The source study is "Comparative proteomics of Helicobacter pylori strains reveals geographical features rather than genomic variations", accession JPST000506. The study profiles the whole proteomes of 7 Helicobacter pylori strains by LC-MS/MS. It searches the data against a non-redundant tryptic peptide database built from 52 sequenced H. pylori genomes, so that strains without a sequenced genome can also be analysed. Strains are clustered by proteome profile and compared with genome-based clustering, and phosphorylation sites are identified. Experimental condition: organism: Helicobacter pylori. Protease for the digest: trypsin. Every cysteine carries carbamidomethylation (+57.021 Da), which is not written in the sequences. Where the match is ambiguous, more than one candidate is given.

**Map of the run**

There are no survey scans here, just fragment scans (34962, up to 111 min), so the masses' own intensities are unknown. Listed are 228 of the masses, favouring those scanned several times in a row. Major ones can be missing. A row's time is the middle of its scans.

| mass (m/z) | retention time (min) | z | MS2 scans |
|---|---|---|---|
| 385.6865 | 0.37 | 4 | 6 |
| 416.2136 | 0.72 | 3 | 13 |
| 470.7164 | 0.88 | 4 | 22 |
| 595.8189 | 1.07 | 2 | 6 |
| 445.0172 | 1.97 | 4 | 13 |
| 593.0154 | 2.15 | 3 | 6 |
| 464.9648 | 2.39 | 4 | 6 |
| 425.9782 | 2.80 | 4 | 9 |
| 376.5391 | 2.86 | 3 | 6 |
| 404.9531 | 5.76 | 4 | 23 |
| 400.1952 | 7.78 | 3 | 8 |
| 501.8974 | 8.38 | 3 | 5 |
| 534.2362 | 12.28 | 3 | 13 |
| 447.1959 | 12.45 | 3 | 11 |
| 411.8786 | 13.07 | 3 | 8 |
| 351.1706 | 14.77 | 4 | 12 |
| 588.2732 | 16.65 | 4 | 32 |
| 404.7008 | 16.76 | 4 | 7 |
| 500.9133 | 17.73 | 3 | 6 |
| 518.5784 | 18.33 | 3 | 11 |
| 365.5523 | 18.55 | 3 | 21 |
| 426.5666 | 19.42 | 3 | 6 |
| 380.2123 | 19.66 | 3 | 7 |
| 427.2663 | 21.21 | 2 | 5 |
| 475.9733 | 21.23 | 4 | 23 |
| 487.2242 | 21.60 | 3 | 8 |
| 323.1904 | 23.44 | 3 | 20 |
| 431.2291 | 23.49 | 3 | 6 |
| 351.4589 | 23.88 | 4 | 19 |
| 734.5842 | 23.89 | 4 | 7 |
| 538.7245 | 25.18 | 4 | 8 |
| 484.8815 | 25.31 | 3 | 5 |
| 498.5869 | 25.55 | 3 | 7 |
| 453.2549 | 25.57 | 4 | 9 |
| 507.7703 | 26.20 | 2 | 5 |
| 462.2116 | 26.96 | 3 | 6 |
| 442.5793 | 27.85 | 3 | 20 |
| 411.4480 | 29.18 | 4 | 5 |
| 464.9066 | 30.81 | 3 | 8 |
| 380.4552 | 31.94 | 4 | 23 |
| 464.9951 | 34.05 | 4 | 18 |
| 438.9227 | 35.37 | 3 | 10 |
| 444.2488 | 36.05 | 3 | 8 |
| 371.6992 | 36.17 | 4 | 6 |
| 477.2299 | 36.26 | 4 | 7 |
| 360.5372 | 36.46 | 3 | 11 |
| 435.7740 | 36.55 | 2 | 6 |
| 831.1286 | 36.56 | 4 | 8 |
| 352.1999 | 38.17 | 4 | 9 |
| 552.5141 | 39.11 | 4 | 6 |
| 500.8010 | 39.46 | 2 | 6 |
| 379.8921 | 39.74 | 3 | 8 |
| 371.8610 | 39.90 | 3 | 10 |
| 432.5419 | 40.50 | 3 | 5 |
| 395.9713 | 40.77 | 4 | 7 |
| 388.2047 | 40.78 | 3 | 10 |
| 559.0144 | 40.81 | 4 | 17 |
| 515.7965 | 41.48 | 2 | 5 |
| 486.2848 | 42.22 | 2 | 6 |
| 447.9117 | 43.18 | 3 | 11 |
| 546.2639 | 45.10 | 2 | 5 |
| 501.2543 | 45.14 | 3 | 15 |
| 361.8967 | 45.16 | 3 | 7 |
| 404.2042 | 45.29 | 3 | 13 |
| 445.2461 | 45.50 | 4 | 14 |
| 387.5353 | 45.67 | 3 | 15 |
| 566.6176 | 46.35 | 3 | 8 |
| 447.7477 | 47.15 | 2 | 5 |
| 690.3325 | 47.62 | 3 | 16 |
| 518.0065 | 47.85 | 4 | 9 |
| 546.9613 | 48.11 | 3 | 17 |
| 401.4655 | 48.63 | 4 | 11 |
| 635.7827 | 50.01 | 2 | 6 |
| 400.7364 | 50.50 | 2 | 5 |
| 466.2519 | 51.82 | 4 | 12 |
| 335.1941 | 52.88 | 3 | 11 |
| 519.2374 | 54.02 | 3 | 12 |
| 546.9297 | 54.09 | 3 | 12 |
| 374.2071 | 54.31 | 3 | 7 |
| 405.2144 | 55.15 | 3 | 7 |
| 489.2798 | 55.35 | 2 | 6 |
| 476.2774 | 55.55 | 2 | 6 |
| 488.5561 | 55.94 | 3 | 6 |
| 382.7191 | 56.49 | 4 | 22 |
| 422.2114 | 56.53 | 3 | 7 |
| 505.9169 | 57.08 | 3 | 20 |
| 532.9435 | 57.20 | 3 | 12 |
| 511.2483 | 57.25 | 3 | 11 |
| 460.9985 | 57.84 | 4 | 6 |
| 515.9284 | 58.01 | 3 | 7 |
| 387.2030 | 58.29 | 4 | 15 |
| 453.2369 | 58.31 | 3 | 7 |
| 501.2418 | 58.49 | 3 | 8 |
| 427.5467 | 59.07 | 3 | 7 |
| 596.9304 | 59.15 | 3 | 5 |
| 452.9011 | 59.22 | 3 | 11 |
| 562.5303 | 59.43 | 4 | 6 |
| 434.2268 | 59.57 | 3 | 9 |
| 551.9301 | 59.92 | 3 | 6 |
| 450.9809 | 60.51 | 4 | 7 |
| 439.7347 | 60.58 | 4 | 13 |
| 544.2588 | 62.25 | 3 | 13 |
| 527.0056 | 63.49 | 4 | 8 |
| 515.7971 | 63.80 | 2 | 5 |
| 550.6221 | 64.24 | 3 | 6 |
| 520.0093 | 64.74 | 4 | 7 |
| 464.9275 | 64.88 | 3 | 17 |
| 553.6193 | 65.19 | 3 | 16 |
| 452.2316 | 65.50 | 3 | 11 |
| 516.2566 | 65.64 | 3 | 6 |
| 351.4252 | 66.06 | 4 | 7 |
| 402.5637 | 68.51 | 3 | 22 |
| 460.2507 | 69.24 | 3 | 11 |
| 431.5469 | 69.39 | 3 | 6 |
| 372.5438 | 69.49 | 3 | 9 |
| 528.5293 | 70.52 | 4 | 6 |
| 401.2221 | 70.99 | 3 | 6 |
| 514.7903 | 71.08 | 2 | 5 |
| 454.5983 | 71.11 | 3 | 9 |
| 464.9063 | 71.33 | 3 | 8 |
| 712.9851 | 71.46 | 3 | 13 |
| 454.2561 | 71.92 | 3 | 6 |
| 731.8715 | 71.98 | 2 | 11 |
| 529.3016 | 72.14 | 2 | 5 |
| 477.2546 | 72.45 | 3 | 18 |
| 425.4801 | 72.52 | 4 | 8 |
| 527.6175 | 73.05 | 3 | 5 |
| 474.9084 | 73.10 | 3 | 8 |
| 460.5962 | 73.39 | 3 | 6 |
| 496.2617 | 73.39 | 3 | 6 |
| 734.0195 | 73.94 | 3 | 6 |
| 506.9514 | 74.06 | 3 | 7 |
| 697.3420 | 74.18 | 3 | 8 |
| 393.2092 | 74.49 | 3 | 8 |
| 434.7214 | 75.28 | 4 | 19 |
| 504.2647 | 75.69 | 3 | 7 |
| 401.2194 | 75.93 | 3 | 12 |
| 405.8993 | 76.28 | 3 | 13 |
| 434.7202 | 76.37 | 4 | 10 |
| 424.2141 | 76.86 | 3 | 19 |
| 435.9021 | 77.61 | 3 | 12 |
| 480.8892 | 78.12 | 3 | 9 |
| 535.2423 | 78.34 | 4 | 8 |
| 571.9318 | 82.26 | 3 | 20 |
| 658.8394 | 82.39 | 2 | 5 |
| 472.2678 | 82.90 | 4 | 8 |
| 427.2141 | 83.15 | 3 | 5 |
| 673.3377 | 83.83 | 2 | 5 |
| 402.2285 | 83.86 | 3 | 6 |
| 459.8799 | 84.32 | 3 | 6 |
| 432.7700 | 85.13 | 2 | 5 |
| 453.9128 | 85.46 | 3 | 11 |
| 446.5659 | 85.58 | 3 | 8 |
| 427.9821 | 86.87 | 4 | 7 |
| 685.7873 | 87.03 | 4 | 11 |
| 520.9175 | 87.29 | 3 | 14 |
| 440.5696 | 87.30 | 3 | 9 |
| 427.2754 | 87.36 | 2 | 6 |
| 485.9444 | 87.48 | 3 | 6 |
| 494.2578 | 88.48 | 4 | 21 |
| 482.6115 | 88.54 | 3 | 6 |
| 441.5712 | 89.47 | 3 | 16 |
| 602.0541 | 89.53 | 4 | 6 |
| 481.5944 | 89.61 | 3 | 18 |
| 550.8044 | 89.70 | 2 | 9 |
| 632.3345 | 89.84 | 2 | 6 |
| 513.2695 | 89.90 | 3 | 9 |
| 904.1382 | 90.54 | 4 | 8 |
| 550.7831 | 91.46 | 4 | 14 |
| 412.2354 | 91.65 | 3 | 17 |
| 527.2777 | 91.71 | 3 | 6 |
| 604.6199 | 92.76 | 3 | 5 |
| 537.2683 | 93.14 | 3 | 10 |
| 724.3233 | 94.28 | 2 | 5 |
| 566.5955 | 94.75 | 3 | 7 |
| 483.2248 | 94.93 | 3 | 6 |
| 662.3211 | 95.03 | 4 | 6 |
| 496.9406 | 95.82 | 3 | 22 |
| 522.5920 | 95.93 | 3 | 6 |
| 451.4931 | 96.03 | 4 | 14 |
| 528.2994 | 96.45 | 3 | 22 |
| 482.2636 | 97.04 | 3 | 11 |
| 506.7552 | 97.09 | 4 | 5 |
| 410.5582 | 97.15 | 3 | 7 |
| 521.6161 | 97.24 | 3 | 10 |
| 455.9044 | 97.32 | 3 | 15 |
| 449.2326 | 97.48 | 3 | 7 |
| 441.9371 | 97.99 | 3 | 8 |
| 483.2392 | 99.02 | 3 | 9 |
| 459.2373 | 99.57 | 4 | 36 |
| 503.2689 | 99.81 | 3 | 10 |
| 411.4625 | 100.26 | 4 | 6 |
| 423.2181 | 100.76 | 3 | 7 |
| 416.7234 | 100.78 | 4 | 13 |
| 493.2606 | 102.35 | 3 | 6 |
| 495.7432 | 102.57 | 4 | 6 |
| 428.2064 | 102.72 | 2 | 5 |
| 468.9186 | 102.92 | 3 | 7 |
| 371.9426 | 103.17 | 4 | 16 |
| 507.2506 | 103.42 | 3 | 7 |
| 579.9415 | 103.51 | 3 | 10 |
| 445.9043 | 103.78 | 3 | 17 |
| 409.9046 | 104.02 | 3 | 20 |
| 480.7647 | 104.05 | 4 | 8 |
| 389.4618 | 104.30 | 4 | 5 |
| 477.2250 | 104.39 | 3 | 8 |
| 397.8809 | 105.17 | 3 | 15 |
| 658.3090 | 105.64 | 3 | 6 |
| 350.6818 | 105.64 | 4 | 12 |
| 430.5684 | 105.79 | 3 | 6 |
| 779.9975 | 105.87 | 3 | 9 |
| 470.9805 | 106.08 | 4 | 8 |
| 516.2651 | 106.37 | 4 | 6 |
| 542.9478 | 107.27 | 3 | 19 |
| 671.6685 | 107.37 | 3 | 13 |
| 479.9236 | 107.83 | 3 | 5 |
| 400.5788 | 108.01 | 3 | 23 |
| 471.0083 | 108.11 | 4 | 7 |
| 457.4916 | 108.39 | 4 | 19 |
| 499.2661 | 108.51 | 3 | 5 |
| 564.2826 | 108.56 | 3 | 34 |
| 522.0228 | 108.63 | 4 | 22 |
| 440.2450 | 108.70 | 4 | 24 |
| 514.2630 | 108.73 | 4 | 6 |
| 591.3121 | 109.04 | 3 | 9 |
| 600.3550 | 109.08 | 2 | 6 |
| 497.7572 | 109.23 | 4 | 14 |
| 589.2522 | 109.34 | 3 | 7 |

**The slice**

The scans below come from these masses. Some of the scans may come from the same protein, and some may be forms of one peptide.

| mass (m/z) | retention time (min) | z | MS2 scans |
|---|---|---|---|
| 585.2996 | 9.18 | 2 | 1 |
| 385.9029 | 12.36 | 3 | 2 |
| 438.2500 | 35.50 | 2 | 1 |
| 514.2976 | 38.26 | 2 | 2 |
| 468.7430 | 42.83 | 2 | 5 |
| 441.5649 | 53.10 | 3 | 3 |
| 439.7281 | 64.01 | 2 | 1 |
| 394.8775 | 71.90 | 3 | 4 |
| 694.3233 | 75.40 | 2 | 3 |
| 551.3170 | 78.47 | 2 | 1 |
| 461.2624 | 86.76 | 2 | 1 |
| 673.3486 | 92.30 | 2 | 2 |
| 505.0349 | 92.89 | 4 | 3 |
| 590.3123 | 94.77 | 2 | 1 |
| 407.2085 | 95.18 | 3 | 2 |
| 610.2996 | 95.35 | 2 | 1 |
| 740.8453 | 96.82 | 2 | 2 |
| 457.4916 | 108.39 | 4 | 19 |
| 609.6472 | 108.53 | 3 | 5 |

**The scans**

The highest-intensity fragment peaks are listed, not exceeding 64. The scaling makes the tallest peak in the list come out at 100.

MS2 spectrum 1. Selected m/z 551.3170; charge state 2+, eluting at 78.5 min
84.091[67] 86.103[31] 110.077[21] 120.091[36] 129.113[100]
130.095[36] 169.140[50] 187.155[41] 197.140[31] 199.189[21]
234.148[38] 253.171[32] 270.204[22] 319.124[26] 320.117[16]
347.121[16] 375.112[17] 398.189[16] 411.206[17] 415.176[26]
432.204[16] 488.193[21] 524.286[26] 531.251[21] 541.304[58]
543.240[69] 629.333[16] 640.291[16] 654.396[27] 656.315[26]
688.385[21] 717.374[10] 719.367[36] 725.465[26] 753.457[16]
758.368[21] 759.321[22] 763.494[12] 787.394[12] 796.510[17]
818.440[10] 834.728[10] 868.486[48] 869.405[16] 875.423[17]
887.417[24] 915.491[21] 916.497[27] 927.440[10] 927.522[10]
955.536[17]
Peptide: IRVGDIVDSK (98%)
Protein: Outer membrane protein assembly factor BamA (bamA, O25369)
Assigned peaks: 129.113 is R immonium | 541.304 is b5 | 868.486 is b8 | 234.148 is y2 | 253.171 is b2-NH3 | 654.396 is b6 | 725.465 is a7 | 524.286 is b5-NH3 | 955.536 is b9 | 753.457 is b7 | 927.522 is a9

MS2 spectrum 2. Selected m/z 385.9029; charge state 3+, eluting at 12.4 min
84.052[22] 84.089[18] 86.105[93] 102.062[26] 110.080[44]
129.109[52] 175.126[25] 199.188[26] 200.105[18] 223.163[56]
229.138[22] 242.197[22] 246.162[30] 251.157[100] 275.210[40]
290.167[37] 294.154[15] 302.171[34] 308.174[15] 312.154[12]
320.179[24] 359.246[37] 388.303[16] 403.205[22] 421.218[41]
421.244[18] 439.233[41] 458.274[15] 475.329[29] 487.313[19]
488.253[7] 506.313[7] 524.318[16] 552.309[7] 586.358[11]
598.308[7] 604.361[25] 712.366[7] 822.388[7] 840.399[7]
Peptide: HISTIESLKK (90%)
Protein: Cag pathogenicity island protein 24 (cag24, A0A2Z5W8U7)
Assigned peaks: 251.157 is b2 | 439.233 is b4 | 421.218 is b4-H2O | 275.210 is y2 | 475.329 is y4 | 604.361 is y5 | 320.179 is b3-H2O | 524.318 is a5 | 586.358 is y5-H2O | 552.309 is b5

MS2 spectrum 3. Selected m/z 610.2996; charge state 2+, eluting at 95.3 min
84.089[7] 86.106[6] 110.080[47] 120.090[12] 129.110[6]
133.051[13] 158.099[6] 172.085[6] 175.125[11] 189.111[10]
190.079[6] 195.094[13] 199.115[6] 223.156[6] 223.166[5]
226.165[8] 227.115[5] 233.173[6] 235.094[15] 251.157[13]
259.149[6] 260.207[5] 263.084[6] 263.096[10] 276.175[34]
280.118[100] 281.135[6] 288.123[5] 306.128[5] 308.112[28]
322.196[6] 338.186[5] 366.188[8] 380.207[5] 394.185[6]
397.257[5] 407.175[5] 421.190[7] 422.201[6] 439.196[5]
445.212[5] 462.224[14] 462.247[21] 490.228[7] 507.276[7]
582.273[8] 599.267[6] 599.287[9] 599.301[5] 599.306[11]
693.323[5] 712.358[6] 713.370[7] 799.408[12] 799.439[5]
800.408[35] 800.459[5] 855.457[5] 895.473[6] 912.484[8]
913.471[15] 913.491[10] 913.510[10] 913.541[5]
Peptide: CFLSLHGETR (90%)
Protein: Cag pathogenicity island protein 24 (cag24, A0A2Z5W8U7)
Assigned peaks: 308.112 is b2 | 462.224 is y4 | 799.408 is y7 | 599.287 is y5 | 582.273 is y5-NH3 | 912.484 is y8 | 421.190 is b3 | 895.473 is y8-NH3 | 445.212 is y4-NH3

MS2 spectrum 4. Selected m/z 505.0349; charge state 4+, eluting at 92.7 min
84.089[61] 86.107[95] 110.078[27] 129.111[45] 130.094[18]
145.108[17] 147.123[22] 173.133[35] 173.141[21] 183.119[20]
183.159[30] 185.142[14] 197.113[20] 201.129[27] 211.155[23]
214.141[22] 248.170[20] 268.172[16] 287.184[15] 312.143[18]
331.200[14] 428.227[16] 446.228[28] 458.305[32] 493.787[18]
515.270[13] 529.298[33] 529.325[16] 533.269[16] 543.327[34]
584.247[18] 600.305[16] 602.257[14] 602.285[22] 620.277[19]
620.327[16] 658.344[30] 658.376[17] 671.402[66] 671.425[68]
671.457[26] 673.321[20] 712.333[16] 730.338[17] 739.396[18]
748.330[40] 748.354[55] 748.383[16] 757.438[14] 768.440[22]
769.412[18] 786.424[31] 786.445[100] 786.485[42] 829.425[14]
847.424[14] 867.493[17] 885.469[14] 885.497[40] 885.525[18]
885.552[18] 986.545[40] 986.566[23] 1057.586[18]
Peptide: KTTDSSAGVLATVDGRPITK (99%)
Protein: Putative peptidyl-prolyl cis-trans isomerase HP_0175 (HP_0175, P56112)
Assigned peaks: 786.445 is y7 | 671.425 is y6 | 748.354 is b8 | 529.298 is y10++ | 458.305 is y4 | 446.228 is b4 | 986.566 is y9 | 602.285 is b6-H2O | 768.440 is y7-H2O | 673.321 is b7-H2O | 620.277 is b6 | 493.787 is y9++ | 769.412 is y7-NH3 | 885.525 is y8 | 1057.586 is y10 | 730.338 is b8-H2O | 867.493 is y8-H2O | 533.269 is b5 | 428.227 is internal-VDGR | 885.469 is b18++ | 331.200 is b3 | 847.424 is b9 | 829.425 is b9-H2O

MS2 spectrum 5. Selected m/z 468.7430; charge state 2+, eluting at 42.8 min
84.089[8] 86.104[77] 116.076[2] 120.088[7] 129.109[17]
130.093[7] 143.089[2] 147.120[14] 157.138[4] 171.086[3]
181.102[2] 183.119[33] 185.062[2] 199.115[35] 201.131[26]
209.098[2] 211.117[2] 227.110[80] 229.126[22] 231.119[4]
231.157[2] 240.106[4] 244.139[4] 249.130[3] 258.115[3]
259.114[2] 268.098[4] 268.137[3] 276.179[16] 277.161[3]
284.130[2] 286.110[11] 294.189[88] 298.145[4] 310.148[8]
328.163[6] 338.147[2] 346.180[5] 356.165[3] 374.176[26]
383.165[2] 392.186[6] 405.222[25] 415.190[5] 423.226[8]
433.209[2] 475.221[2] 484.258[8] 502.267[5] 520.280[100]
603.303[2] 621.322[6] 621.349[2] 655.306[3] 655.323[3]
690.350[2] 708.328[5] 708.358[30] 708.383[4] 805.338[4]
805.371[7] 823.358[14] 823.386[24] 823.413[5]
Peptide: LDSTPEFK (99%)
Protein: Putative peptidyl-prolyl cis-trans isomerase HP_0175 (HP_0175, P56112)
Assigned peaks: 520.280 is y4 | 708.358 is y6 | 823.386 is y7 | 423.226 is y3 | 805.371 is y7-H2O | 621.322 is y5 | 502.267 is y4-H2O | 298.145 is b3-H2O | 690.350 is y6-H2O | 475.221 is internal-TPEF

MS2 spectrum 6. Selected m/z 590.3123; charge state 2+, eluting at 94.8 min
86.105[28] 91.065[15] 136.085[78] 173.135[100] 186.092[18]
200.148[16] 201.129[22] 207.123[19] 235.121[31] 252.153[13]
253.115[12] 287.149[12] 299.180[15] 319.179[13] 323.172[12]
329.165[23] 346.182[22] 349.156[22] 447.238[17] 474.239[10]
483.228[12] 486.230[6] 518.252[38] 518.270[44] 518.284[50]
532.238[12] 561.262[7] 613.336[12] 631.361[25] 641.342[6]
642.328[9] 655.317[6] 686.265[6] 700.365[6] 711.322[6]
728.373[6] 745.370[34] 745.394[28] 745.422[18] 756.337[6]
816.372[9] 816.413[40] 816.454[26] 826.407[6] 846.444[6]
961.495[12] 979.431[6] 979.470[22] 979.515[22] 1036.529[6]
Peptide: SLYANIATGGGR (99%)
Protein: Outer membrane protein assembly factor BamA (bamA, O25369)
Assigned peaks: 518.270 is y6 | 816.413 is b8-H2O | 745.394 is y8 | 816.454 is y9 | 631.361 is y7 | 329.165 is y4-NH3 | 346.182 is y4 | 349.156 is internal-YAN | 979.515 is y10 | 447.238 is y5 | 532.238 is b5-NH3 | 613.336 is y7-H2O | 961.495 is y10-H2O | 728.373 is y8-NH3

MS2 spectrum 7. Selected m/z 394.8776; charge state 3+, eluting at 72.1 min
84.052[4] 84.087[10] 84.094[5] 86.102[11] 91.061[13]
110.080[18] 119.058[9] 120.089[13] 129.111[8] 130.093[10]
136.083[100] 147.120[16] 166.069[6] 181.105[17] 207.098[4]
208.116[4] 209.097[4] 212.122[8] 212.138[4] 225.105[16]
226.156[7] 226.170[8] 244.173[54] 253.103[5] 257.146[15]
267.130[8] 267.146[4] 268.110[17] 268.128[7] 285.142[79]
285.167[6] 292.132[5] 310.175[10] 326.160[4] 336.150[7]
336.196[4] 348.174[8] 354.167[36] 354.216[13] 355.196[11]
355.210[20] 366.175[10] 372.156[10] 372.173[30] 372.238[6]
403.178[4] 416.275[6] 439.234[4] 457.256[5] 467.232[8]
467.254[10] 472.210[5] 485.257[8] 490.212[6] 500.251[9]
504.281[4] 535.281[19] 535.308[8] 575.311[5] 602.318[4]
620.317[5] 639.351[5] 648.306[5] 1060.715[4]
Peptide: FHSLYYQPK (85%)
Protein: Zinc protease PqqE (pqqE, O25656)
Assigned peaks: 372.173 is b3 | 535.281 is y4 | 354.216 is y3-H2O | 355.196 is y3-NH3 | 467.232 is b4-H2O | 485.257 is b4 | 226.156 is y2-H2O | 457.256 is a4 | 648.306 is b5 | 620.317 is a5

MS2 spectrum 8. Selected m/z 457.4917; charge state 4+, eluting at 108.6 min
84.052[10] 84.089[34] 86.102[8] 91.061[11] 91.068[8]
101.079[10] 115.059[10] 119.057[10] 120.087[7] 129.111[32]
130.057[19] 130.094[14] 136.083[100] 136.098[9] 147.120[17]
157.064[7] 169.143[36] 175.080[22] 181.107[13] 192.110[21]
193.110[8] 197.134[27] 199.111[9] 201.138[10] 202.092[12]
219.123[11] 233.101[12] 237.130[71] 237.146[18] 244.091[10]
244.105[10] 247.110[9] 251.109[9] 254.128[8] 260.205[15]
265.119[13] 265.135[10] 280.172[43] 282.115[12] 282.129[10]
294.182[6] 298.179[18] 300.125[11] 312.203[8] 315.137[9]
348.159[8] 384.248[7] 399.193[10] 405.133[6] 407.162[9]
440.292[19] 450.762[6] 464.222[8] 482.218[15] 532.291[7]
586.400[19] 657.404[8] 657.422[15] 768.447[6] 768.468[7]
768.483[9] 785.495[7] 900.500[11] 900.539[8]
Peptide: DSPVTYTYDQAKPTIK (90%)
Protein: a variant or close relative of Putative peptidyl-prolyl cis-trans isomerase HP_0175 (HP_0175, P56112)
Assigned peaks: 586.400 is y5 | 440.292 is y4-H2O | 482.218 is b5-H2O | 657.422 is y6 | 900.500 is y8 | 399.193 is b4 | 768.468 is y7-NH3 | 785.495 is y7 | 384.248 is y7-H2O++ | 532.291 is y9++ | 450.762 is y8++

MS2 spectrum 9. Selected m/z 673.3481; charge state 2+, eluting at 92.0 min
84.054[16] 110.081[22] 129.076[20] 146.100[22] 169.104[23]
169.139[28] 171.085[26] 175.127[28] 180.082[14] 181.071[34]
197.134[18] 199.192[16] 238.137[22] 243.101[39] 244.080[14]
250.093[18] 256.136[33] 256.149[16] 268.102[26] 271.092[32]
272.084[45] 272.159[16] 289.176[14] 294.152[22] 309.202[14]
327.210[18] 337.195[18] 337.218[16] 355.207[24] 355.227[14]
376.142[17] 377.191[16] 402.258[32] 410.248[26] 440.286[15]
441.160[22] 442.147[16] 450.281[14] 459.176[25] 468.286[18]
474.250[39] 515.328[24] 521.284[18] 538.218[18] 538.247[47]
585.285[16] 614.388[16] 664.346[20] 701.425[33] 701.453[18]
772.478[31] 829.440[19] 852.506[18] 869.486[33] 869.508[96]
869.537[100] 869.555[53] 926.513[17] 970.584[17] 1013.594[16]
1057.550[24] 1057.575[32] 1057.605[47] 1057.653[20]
Peptide: QCSTPASVIINR (99%)
Protein: Outer membrane protein assembly factor BamA (bamA, O25369)
Assigned peaks: 869.508 is y8 | 1057.605 is y10 | 701.425 is y6 | 772.478 is y7 | 1057.550 is b10 | 515.328 is y4 | 664.346 is parent-H2O++ | 852.506 is y8-NH3 | 970.584 is y9 | 614.388 is y5

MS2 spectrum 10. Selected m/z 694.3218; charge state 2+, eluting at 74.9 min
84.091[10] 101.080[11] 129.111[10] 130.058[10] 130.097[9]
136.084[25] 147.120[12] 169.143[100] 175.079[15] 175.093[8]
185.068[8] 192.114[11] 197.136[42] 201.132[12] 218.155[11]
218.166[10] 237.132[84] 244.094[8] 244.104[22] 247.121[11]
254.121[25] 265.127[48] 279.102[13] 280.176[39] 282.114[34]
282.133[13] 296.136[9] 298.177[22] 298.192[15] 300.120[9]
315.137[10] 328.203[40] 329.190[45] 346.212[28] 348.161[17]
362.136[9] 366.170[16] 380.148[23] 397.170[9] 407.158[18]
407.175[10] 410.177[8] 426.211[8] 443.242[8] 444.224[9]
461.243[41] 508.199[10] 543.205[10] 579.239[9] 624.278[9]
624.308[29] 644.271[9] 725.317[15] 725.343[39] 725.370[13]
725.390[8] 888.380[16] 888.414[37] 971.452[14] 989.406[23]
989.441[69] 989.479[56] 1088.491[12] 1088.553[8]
Peptide: DSPVTYTYDQAK (99%)
Protein: a variant or close relative of Putative peptidyl-prolyl cis-trans isomerase HP_0175 (HP_0175, P56112)
Assigned peaks: 989.441 is y8 | 461.243 is y4 | 725.343 is y6 | 888.414 is y7 | 282.114 is b3-H2O | 624.308 is y5 | 346.212 is y3 | 380.148 is internal-TYD | 298.177 is internal-PVT | 407.158 is internal-YDQ | 366.170 is internal-TYT | 971.452 is y8-H2O | 362.136 is internal-TYD-H2O | 300.120 is b3

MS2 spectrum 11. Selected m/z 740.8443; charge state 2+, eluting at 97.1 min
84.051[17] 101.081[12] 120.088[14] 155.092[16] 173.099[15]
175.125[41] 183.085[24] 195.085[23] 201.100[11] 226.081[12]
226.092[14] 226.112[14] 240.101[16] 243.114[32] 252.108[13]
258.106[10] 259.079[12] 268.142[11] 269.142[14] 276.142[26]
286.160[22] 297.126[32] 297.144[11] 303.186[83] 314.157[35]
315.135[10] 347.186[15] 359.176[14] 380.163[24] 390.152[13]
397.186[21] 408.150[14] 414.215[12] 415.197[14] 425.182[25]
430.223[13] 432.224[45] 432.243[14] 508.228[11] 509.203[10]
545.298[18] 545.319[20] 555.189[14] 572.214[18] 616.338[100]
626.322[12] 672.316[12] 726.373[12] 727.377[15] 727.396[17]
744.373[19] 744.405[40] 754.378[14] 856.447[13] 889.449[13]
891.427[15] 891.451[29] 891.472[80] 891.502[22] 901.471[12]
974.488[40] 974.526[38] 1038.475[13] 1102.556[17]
Peptide: EANQM[Oxidation]FQALEQR (99%)
Protein: Large ribosomal subunit protein uL4 (rplD, P56032)
Assigned peaks: 616.338 is y5 | 891.472 is y7 | 432.224 is y3 | 744.405 is y6 | 297.126 is b3-H2O | 425.182 is b4-H2O | 572.214 is b5-H2O | 545.298 is y4 | 727.377 is y6-NH3 | 415.197 is y3-NH3 | 414.215 is y3-H2O | 315.135 is b3

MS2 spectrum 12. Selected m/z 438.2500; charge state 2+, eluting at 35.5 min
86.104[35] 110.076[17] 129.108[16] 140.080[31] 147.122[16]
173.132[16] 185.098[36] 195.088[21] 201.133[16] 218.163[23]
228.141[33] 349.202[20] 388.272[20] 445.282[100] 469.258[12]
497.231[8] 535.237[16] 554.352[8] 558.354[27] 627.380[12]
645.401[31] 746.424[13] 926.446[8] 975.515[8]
Peptide: ETSLGGLAK (90%)
Protein: L-serine dehydratase (sdaA, P56072)
Assigned peaks: 445.282 is y5 | 645.401 is y7 | 558.354 is y6 | 627.380 is y7-H2O

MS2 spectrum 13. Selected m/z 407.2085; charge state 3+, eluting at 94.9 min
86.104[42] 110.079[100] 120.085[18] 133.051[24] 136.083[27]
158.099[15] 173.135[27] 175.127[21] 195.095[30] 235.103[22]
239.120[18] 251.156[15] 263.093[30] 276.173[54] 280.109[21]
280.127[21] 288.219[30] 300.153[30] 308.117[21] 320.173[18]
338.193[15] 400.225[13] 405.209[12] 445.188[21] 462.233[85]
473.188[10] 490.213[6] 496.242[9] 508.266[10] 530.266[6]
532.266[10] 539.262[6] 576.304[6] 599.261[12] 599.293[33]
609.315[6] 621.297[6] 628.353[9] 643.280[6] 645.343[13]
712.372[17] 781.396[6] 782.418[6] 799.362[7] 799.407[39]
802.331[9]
Same neutral mass as scan 3, in a different charge state and at about the same time. Recurring here: that scan's y4, y5 and y7.
Peptide: CFLSLHGETR (99%)
Protein: Cag pathogenicity island protein 24 (cag24, A0A2Z5W8U7)
Assigned peaks: 462.233 is y4 | 799.407 is y7 | 599.293 is y5 | 300.153 is y5++ | 280.109 is a2 | 712.372 is y6 | 405.209 is y3 | 490.213 is b4-H2O | 621.297 is b5 | 781.396 is y7-H2O

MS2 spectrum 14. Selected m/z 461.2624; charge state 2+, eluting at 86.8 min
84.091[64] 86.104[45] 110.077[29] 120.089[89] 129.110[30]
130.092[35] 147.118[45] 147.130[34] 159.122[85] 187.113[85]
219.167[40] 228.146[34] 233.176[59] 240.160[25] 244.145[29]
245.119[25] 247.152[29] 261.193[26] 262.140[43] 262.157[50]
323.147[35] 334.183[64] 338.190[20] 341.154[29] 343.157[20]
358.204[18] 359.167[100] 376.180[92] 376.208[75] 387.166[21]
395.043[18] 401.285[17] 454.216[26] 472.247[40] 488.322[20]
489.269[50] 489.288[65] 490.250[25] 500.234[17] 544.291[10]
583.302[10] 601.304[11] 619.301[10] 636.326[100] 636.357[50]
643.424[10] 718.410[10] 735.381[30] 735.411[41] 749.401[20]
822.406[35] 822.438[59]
Peptide: VSVFLNDK (99%)
Protein: Sugar ABC transporter substrate-binding protein (AA973_06400, A0A1A9H9Q7)
Assigned peaks: 636.326 is y5 | 376.180 is y3 | 822.438 is y7 | 489.269 is y4 | 262.140 is y2 | 735.411 is y6 | 472.247 is y4-NH3 | 619.301 is y5-NH3

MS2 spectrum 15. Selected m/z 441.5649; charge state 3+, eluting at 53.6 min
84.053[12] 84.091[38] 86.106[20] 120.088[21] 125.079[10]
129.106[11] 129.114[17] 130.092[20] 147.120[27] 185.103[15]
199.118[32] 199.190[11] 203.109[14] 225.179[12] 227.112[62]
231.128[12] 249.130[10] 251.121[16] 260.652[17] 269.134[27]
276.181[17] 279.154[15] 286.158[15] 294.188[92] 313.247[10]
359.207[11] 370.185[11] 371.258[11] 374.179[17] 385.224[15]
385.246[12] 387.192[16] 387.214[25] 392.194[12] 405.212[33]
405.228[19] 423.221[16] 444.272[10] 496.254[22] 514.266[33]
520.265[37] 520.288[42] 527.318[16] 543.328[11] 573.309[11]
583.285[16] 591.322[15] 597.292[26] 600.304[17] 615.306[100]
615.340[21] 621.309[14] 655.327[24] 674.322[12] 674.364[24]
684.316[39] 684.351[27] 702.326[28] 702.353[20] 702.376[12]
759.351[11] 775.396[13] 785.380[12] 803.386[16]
Peptide: TERLDSTPEFK (99%)
Protein: a variant or close relative of Putative peptidyl-prolyl cis-trans isomerase HP_0175 (HP_0175, P56112)
Assigned peaks: 615.306 is b5 | 520.265 is y4 | 405.212 is y3-H2O | 597.292 is b5-H2O | 129.114 is R immonium | 803.386 is b7 | 423.221 is y3 | 387.192 is b3 | 203.109 is y3-H2O++ | 785.380 is b7-H2O | 359.207 is a3

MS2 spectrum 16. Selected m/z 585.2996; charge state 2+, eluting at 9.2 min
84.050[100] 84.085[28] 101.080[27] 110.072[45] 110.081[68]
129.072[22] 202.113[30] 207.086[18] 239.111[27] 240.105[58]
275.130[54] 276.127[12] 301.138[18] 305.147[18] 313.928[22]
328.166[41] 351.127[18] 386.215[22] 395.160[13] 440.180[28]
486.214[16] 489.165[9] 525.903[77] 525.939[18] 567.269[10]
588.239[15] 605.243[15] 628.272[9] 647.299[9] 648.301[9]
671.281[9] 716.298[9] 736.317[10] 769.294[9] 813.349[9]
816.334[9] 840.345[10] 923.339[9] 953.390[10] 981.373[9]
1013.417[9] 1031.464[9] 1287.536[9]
Peptide: no peptide assigned

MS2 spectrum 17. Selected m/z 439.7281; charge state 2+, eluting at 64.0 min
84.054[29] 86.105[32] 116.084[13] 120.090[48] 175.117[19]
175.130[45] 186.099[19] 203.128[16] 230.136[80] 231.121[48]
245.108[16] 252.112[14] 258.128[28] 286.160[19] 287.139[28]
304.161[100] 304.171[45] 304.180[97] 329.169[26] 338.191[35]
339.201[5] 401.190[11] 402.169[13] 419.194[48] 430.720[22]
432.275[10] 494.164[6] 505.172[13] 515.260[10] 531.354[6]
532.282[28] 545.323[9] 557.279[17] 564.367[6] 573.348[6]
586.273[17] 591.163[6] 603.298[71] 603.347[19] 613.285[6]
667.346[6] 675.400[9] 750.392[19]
Peptide: QFALDER (99%)
Protein: Glycosyltransferase family 4 protein (HGK51_04875, A0ABD7CDQ9)
Assigned peaks: 304.161 is y2 | 603.298 is y5 | 419.194 is y3 | 258.128 is b2-H2O | 287.139 is y2-NH3 | 532.282 is y4 | 329.169 is b3-H2O | 430.720 is parent-H2O++ | 175.117 is y1 | 750.392 is y6 | 557.279 is b5-H2O | 586.273 is y5-NH3 | 402.169 is y3-NH3

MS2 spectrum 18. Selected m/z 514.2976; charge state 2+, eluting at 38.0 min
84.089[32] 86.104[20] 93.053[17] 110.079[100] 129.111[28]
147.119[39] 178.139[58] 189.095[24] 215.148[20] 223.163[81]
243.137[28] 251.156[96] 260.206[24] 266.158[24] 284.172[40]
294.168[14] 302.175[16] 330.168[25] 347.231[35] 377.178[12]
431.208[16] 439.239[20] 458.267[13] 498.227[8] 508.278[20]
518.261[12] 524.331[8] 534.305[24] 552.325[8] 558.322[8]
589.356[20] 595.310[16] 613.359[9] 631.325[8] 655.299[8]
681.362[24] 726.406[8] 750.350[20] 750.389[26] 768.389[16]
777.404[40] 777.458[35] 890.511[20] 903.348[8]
Peptide: HISTIESLK (95%)
Protein: Cag pathogenicity island protein 24 (cag24, A0A2Z5W8U7)
Assigned peaks: 347.231 is y3 | 750.389 is b7-H2O | 534.305 is b5-H2O | 681.362 is b6 | 589.356 is y5 | 439.239 is b4 | 890.511 is y8 | 768.389 is b7 | 458.267 is y4-H2O

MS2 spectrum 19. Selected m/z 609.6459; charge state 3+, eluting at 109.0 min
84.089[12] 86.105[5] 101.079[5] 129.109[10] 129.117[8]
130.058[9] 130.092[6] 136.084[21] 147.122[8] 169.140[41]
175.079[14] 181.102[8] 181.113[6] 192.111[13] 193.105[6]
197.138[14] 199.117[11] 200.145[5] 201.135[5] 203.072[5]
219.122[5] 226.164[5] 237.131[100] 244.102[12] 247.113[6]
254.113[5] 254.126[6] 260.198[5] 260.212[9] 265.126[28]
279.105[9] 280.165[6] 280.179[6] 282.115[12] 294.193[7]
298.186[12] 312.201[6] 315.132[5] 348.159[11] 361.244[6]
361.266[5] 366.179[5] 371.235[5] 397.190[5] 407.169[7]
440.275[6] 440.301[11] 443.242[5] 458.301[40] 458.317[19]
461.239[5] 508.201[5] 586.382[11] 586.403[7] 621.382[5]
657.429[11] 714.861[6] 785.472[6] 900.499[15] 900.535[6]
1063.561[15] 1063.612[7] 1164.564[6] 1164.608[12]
Same neutral mass as scan 8, at another charge and at about the same time. Shared peaks include scan 8's y5, y6 and y8.
Peptide: DSPVTYTYDQAKPTIK (99%)
Protein: a variant or close relative of Putative peptidyl-prolyl cis-trans isomerase HP_0175 (HP_0175, P56112)
Assigned peaks: 458.301 is y4 | 1063.561 is y9 | 900.499 is y8 | 1164.608 is y10 | 657.429 is y6 | 586.403 is y5 | 714.861 is y12++ | 361.244 is y3 | 260.198 is y2

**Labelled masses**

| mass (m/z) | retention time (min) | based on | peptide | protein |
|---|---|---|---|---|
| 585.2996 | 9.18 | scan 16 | unlabelled | - |
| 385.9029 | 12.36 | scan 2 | HISTIESLKK | cag24 |
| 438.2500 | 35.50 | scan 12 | ETSLGGLAK | sdaA |
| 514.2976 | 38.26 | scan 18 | HISTIESLK | cag24 |
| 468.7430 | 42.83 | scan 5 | LDSTPEFK | HP_0175 |
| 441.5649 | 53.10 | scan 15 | TERLDSTPEFK | a variant or close relative of HP_0175 |
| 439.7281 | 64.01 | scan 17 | QFALDER | Glycosyltransferase family 4 protein (A0ABD7CDQ9) |
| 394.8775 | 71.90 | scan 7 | FHSLYYQPK | pqqE |
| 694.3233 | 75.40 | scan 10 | DSPVTYTYDQAK | a variant or close relative of HP_0175 |
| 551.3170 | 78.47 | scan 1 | IRVGDIVDSK | bamA |
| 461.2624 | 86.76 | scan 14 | VSVFLNDK | Sugar ABC transporter substrate-binding protein (A0A1A9H9Q7) |
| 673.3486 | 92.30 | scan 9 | QCSTPASVIINR | bamA |
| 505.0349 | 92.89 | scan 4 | KTTDSSAGVLATVDGRPITK | HP_0175 |
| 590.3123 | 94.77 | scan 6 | SLYANIATGGGR | bamA |
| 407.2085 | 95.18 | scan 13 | CFLSLHGETR | cag24 |
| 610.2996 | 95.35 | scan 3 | CFLSLHGETR | cag24 |
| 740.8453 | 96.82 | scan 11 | EANQM[Oxidation]FQALEQR | rplD |
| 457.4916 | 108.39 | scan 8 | DSPVTYTYDQAKPTIK | a variant or close relative of HP_0175 |
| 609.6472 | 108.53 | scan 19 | DSPVTYTYDQAKPTIK | a variant or close relative of HP_0175 |

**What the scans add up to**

- Scans 1, 6 and 9: 3 peptides of Outer membrane protein assembly factor BamA (bamA, O25369). These scans cover residues 94-103, 502-513 and 613-624 of its 916 residues.
- Scans 2, 3, 13 and 18: 3 peptides of Cag pathogenicity island protein 24 (cag24, A0A2Z5W8U7). These scans cover residues 150-159 and 186-195 of its 207 residues.
- Scans 4, 5, 8, 10, 15 and 19: 5 peptides of Putative peptidyl-prolyl cis-trans isomerase HP_0175 (HP_0175, P56112) or of its close relatives.